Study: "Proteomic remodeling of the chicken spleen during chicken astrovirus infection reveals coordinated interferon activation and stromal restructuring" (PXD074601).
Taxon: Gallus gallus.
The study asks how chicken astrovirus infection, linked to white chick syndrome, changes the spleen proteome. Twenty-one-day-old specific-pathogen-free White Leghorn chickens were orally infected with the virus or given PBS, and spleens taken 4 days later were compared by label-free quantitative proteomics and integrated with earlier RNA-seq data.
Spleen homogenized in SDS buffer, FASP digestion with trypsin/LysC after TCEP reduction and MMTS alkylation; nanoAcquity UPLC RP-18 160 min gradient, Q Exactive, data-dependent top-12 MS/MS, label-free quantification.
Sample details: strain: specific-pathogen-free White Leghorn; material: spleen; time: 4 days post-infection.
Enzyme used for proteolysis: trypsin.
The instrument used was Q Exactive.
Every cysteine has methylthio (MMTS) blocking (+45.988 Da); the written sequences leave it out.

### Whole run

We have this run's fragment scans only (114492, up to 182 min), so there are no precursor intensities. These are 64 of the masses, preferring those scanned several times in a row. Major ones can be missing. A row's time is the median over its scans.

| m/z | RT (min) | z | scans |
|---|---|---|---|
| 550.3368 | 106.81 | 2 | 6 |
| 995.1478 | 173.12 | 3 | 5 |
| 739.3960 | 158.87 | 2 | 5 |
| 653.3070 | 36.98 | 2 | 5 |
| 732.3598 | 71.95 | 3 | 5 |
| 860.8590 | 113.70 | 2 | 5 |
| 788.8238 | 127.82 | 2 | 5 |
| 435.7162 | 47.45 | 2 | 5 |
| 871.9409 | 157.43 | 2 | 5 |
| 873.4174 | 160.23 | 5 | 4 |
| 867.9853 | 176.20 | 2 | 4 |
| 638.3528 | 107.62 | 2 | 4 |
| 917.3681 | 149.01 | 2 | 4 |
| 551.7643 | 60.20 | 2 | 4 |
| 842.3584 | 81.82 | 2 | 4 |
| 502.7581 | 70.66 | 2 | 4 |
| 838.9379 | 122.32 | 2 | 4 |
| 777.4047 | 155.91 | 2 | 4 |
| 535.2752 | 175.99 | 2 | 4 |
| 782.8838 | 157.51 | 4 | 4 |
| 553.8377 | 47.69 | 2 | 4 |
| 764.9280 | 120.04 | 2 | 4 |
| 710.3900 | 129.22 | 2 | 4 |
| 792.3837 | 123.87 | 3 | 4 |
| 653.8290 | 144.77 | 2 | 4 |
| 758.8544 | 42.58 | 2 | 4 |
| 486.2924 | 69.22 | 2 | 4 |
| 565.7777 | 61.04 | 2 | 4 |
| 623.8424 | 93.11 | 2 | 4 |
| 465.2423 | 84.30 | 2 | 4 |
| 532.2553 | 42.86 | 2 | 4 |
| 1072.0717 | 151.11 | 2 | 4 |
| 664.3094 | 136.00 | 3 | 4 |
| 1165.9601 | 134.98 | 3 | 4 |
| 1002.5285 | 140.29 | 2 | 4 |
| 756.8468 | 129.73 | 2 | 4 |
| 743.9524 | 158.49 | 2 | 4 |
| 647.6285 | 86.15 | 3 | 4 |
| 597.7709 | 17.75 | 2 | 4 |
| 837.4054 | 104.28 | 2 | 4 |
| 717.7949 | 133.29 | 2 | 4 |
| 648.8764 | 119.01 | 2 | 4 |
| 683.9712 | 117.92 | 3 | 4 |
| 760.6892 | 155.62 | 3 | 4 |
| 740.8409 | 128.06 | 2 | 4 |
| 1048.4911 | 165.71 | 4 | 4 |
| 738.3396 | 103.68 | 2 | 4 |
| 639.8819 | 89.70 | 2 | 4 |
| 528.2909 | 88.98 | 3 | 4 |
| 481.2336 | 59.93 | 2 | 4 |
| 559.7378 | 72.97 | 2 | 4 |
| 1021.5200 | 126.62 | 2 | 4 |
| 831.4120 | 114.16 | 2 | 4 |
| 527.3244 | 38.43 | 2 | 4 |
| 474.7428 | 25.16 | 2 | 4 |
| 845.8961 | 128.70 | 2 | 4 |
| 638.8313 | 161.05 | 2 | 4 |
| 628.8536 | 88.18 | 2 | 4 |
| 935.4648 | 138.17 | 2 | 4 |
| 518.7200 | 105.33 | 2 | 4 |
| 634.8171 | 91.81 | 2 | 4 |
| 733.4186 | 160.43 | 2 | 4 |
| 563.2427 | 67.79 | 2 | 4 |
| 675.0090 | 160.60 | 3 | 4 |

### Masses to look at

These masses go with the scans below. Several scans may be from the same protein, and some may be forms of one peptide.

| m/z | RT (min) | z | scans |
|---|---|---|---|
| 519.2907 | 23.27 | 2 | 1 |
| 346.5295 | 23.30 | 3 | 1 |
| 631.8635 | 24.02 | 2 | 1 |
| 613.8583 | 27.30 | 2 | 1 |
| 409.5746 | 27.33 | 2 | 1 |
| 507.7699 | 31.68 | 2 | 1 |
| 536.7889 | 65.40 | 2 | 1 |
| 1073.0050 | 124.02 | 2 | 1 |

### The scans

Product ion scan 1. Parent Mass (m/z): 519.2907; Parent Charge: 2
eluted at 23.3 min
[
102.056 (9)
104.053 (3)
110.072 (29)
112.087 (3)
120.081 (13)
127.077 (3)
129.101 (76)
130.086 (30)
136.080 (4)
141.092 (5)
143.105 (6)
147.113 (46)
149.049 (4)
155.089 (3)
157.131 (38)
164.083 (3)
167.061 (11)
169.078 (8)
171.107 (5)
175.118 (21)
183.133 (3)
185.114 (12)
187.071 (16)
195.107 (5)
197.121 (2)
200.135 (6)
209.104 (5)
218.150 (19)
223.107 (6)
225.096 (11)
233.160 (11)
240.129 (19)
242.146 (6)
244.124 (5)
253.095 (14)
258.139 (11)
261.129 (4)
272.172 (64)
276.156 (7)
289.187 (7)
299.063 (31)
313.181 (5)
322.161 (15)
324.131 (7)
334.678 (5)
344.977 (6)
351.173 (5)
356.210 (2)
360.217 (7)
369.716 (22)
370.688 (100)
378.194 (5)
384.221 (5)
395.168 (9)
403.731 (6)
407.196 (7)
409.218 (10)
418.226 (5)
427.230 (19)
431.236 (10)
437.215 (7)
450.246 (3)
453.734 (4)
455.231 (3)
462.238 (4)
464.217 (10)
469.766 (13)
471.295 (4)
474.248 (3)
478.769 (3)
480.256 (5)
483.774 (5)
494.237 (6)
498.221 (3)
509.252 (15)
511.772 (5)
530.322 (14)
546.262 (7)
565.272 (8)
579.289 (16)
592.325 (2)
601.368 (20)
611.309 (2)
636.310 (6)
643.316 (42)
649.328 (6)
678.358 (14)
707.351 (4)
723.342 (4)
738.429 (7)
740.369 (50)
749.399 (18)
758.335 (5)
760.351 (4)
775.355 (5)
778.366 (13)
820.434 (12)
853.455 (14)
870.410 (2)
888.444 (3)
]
Peptide call: AIDHAAVAAAK
How sure: very strong
Protein: Tudor-interacting repair regulator protein (NUDT16L1, Q9IAY5)
Fragment annotation:
* 147.113 = y1 +K
* 218.150 = y2 +A
* 289.187 = y3 +A
* 601.368 = y7
* 738.429 = y8 +H
* 369.716 = y8^2
* 853.455 = y9 +D
* 427.230 = y9^2
* 483.774 = y10^2 +I
* 437.215 = b4
* 579.289 = b6 +AA
* 678.358 = b7 +V
* 749.399 = b8 +A
* 820.434 = b9 +A
* 129.101 = y1-18
* 130.086 = y1-17
* 418.226 = y9-18^2
* 157.131 = a2
* 409.218 = a4
* 324.131 = internal DHA
* 395.168 = internal DHAA
* 110.072 = imm. H

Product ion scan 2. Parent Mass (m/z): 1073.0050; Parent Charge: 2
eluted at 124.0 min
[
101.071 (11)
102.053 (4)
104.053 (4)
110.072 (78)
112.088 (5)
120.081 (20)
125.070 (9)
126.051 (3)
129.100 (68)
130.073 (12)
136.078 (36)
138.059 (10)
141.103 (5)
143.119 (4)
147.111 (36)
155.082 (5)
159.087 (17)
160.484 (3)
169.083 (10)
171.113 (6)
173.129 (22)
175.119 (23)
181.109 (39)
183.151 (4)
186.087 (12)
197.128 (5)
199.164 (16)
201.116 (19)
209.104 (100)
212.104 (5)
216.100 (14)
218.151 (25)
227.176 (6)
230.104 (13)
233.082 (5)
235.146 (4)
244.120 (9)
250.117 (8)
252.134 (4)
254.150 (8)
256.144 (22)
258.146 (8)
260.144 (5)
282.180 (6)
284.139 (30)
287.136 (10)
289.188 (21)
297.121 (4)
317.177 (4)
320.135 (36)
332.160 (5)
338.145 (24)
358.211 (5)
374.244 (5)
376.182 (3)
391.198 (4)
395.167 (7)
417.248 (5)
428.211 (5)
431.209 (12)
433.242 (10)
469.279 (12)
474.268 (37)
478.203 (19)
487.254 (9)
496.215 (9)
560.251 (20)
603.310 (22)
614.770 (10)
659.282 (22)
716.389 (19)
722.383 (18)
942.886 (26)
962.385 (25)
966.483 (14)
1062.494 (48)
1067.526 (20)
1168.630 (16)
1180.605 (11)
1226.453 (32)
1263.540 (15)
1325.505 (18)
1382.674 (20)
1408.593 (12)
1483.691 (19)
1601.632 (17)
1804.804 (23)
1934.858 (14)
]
Peptide call: unassigned
Some peaks fit a peptide that may have been co-isolated: HAEGTYTSDITSYLEGQAAK/2 at m/z 1071.50, with y1 147.111, b2 209.104, y2 218.151, y3 289.188, b3 338.145, b4 395.167, y4 417.248, y5 474.268, b5 496.215, y6 603.310, b6 659.282, y7 716.389, b9 962.385, y9 966.483, b12 1263.540, y13 1382.674

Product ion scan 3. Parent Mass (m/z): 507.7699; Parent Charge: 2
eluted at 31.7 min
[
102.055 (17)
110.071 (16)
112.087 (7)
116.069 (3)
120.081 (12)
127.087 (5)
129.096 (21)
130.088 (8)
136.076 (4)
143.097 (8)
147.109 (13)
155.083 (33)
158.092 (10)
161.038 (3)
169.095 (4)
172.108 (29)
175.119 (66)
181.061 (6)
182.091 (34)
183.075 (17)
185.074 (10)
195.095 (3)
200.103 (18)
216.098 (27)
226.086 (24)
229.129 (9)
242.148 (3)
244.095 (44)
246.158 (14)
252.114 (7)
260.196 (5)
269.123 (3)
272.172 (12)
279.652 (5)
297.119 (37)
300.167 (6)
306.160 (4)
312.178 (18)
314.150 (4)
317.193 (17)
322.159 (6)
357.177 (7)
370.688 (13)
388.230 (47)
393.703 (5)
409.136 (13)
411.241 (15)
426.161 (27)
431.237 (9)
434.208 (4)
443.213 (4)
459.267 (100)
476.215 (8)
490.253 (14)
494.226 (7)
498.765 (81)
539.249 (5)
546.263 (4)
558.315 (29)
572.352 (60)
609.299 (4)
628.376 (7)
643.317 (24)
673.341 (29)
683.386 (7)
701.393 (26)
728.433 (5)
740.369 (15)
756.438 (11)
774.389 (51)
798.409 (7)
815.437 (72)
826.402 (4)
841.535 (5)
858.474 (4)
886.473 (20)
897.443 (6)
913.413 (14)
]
Peptide call: QANELAAAAR
How sure: very strong
Protein: Tudor-interacting repair regulator protein (NUDT16L1, Q9IAY5)
Fragment annotation:
* 175.119 = y1 +R
* 246.158 = y2 +A
* 317.193 = y3 +A
* 388.230 = y4 +A
* 459.267 = y5 +A
* 572.352 = y6 +L
* 701.393 = y7 +E
* 815.437 = y8 +N
* 886.473 = y9 +A
* 200.103 = b2 +QA
* 158.092 = y1-17
* 229.129 = y2-17
* 300.167 = y3-17
* 683.386 = y7-18
* 798.409 = y8-17
* 182.091 = b2-18
* 183.075 = b2-17
* 297.119 = b3-17
* 426.161 = b4-17
* 539.249 = b5-17
* 609.299 = b6-18
* 172.108 = a2
* 498.765 = precursor-18^2
* 357.177 = internal NEL
* 102.055 = imm. E
* 112.087 = imm. R-17

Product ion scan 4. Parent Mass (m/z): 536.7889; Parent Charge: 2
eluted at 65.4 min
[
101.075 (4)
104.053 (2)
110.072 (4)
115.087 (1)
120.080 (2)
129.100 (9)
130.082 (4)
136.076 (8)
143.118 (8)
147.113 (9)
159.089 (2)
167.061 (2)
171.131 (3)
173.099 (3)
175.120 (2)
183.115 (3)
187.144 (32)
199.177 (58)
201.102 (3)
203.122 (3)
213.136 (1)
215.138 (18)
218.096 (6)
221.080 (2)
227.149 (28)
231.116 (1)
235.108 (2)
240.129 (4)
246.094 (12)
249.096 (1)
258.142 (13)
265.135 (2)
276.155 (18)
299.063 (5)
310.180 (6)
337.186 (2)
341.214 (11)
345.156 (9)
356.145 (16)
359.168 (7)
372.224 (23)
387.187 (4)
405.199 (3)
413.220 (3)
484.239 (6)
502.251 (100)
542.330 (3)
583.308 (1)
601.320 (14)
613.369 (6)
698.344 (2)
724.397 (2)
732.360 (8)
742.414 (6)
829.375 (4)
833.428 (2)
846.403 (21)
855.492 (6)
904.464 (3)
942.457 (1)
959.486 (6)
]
Peptide call: ILNMVPEEK
How sure: very strong
Protein: Tudor-interacting repair regulator protein (NUDT16L1, Q9IAY5)
Fragment annotation:
* 147.113 = y1 +K
* 276.155 = y2 +E
* 405.199 = y3 +E
* 502.251 = y4 +P
* 601.320 = y5 +V
* 732.360 = y6 +M
* 846.403 = y7 +N
* 959.486 = y8 +L
* 341.214 = b3 +ILN
* 258.142 = y2-18
* 387.187 = y3-18
* 484.239 = y4-18
* 583.308 = y5-18
* 829.375 = y7-17
* 942.457 = y8-17
* 203.122 = internal MV-28
* 231.116 = internal MV
* 345.156 = internal NMV
* 356.145 = internal PEE
* 104.053 = imm. M
Probable second peptide in the scan: TLIEAGLPQK/2 at m/z 535.32, with b2 215.138, y3 372.224, y5 542.330, y6 613.369, y7 742.414, y8 855.492

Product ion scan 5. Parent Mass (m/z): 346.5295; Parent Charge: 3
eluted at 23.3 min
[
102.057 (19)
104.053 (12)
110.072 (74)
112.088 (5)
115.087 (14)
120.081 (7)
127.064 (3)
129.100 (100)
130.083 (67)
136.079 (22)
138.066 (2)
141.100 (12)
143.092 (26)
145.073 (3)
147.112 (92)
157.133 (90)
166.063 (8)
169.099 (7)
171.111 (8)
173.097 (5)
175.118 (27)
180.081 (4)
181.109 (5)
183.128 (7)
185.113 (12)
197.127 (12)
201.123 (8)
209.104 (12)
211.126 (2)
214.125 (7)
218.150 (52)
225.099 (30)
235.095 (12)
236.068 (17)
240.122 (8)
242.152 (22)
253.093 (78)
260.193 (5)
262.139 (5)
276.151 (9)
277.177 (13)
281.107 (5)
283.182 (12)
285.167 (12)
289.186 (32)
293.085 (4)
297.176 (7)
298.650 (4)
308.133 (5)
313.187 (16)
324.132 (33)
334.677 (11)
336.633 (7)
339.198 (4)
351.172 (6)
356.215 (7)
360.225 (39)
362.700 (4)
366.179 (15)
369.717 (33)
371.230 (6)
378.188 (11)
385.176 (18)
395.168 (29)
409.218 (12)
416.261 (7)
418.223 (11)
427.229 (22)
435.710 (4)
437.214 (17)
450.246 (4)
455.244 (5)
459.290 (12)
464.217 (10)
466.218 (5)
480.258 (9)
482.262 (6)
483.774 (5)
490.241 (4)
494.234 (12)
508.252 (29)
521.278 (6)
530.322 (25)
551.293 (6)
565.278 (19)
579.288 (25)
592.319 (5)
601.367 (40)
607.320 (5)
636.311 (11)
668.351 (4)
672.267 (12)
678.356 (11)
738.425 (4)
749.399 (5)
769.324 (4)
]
The same neutral mass as scan 1, in a different charge state and at about the same time. The peaks in common include scan 1's y1, y2, y3, y7, y8, y8^2, y9^2 and y10^2.
Peptide call: AIDHAAVAAAK
How sure: very strong
Protein: Tudor-interacting repair regulator protein (NUDT16L1, Q9IAY5)
Fragment annotation:
* 147.112 = y1 +K
* 218.150 = y2 +A
* 289.186 = y3 +A
* 360.225 = y4 +A
* 459.290 = y5 +V
* 530.322 = y6 +A
* 601.367 = y7 +A
* 738.425 = y8 +H
* 369.717 = y8^2
* 427.229 = y9^2 +D
* 483.774 = y10^2 +I
* 437.214 = b4
* 508.252 = b5 +A
* 579.288 = b6 +A
* 678.356 = b7 +V
* 749.399 = b8 +A
* 201.123 = y2-17
* 418.223 = y9-18^2
* 490.241 = b5-18
* 157.133 = a2
* 409.218 = a4
* 480.258 = a5
* 551.293 = a6
* 242.152 = internal AAV
* 313.187 = internal AAVA
* 324.132 = internal DHA
* 366.179 = internal IDH
* 395.168 = internal DHAA
* 110.072 = imm. H

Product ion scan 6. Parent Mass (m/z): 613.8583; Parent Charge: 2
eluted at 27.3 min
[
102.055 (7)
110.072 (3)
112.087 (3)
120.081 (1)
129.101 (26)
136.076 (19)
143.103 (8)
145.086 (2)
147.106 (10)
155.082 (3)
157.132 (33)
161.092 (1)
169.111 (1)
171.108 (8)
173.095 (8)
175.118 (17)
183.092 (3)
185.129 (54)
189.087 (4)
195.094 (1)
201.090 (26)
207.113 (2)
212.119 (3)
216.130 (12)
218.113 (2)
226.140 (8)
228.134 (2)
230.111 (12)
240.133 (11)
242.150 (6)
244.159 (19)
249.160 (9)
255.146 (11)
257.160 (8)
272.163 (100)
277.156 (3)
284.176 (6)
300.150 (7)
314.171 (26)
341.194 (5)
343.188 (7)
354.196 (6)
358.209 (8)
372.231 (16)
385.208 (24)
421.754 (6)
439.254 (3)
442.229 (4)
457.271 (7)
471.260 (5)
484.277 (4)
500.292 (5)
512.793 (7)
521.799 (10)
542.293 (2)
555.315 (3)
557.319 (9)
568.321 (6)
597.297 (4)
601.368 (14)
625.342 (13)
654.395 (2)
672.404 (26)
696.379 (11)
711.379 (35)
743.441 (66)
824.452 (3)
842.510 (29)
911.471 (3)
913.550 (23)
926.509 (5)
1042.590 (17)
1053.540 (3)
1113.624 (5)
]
Peptide call: LAEAVAATQKPK
How sure: very strong
Protein: Tudor-interacting repair regulator protein (NUDT16L1, Q9IAY5)
Fragment annotation:
* 601.368 = y5
* 672.404 = y6 +A
* 743.441 = y7 +A
* 842.510 = y8 +V
* 421.754 = y8^2
* 913.550 = y9 +A
* 1042.590 = y10 +E
* 521.799 = y10^2
* 1113.624 = y11 +A
* 557.319 = y11^2
* 185.129 = b2 +LA
* 314.171 = b3 +E
* 385.208 = b4 +A
* 484.277 = b5 +V
* 555.315 = b6 +A
* 129.101 = y1-18
* 654.395 = y6-18
* 512.793 = y10-18^2
* 157.132 = a2
* 230.111 = internal TQ
* 242.150 = internal AVA
* 257.160 = internal QK
* 358.209 = internal TQK
* 102.055 = imm. E

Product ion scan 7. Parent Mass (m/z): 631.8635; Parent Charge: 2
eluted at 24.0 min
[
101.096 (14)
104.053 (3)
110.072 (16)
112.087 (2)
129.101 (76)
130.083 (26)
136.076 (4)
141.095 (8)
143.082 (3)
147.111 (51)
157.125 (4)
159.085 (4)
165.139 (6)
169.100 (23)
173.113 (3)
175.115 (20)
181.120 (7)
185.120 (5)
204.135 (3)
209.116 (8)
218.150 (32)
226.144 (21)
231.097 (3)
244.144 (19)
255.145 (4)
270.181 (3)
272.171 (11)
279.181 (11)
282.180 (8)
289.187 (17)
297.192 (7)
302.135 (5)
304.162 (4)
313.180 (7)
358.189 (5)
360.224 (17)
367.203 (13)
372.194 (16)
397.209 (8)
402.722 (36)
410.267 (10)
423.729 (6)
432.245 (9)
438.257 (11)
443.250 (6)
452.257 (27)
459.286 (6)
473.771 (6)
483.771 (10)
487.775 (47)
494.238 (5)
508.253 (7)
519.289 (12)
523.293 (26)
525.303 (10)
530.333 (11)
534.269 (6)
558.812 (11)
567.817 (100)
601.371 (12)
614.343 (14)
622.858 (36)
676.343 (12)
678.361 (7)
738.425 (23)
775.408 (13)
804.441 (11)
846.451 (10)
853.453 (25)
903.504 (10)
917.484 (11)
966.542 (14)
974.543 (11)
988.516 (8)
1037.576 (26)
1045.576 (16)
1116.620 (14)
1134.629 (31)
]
Compared with scan 1, this peptide measures about 225.15 Da heavier. Recurring here: scan 1's y1, y2, y3, y7, y8, y9 and y10^2. Moved by the same mass: scan 1's b6 to 804.441 (b8 here), b7 to 903.504 (b9 here), b8 to 974.543 (b10 here), b9 to 1045.576 (b11 here).
Peptide call: KPAIDHAAVAAAK
How sure: very strong
Protein: Tudor-interacting repair regulator protein (NUDT16L1, Q9IAY5)
Fragment annotation:
* 147.111 = y1 +K
* 218.150 = y2 +A
* 289.187 = y3 +A
* 360.224 = y4 +A
* 530.333 = y6 +AV
* 601.371 = y7 +A
* 738.425 = y8 +H
* 853.453 = y9 +D
* 966.542 = y10 +I
* 483.771 = y10^2
* 1037.576 = y11 +A
* 519.289 = y11^2
* 1134.629 = y12 +P
* 567.817 = y12^2
* 297.192 = b3 +KPA
* 525.303 = b5 +ID
* 367.203 = b7^2 +HA
* 804.441 = b8 +A
* 402.722 = b8^2
* 903.504 = b9 +V
* 452.257 = b9^2
* 974.543 = b10 +A
* 487.775 = b10^2
* 1045.576 = b11 +A
* 523.293 = b11^2
* 1116.620 = b12 +A
* 558.812 = b12^2
* 129.101 = y1-18
* 279.181 = b3-18
* 443.250 = b9-18^2
* 622.858 = precursor-18^2
* 143.082 = internal AA
* 282.180 = internal PAI
* 397.209 = internal PAID
* 534.269 = internal PAIDH
* 110.072 = imm. H

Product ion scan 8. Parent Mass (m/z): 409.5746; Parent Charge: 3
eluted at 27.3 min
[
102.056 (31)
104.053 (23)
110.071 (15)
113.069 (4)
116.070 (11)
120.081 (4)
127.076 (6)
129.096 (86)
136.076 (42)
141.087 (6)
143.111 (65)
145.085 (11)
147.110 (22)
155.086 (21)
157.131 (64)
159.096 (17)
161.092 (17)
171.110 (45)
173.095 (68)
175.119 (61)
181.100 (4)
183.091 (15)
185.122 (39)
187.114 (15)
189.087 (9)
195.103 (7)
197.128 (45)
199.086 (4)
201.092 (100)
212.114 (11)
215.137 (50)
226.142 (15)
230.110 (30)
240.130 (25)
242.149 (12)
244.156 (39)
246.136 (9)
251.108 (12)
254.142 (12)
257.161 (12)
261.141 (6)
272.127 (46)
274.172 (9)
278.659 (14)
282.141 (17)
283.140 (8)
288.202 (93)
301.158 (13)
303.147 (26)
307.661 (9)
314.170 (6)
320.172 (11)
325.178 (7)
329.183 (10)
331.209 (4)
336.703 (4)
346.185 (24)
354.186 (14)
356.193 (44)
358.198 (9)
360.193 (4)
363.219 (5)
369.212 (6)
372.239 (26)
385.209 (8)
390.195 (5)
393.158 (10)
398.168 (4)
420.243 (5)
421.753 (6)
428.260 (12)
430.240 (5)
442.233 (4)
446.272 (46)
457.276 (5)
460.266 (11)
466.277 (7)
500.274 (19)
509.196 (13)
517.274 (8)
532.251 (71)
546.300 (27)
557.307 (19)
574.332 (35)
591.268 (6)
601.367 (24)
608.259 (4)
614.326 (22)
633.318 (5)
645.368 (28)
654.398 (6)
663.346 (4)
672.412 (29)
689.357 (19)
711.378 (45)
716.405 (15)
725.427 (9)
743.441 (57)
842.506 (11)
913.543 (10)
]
The same neutral mass as scan 6, in a different charge state and at about the same time. Shared peaks include scan 6's b4, y5, y6, y7, y8, y8^2, y9 and y11^2.
Peptide call: LAEAVAATQKPK
How sure: strong
Protein: Tudor-interacting repair regulator protein (NUDT16L1, Q9IAY5)
Fragment annotation:
* 147.110 = y1 +K
* 601.367 = y5
* 672.412 = y6 +A
* 336.703 = y6^2
* 743.441 = y7 +A
* 842.506 = y8 +V
* 421.753 = y8^2
* 913.543 = y9 +A
* 457.276 = y9^2
* 557.307 = y11^2 +AE
* 314.170 = b3 +LAE
* 385.209 = b4 +A
* 242.149 = y4-17^2
* 654.398 = y6-18
* 725.427 = y7-18
* 363.219 = y7-18^2
* 157.131 = a2

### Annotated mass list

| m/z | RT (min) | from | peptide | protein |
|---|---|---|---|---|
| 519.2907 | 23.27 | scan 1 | AIDHAAVAAAK | NUDT16L1 |
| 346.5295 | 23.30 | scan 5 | AIDHAAVAAAK | NUDT16L1 |
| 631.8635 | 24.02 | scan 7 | KPAIDHAAVAAAK | NUDT16L1 |
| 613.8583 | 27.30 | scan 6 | LAEAVAATQKPK | NUDT16L1 |
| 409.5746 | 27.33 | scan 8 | LAEAVAATQKPK | NUDT16L1 |
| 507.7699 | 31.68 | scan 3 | QANELAAAAR | NUDT16L1 |
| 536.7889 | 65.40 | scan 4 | ILNMVPEEK | NUDT16L1 |
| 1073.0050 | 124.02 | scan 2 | unassigned | - |

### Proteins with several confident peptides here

- Scans 1, 3, 4, 5, 6, 7 and 8: 5 peptides of Tudor-interacting repair regulator protein (NUDT16L1, Q9IAY5). These scans cover residues 201-244 of its 314 residues.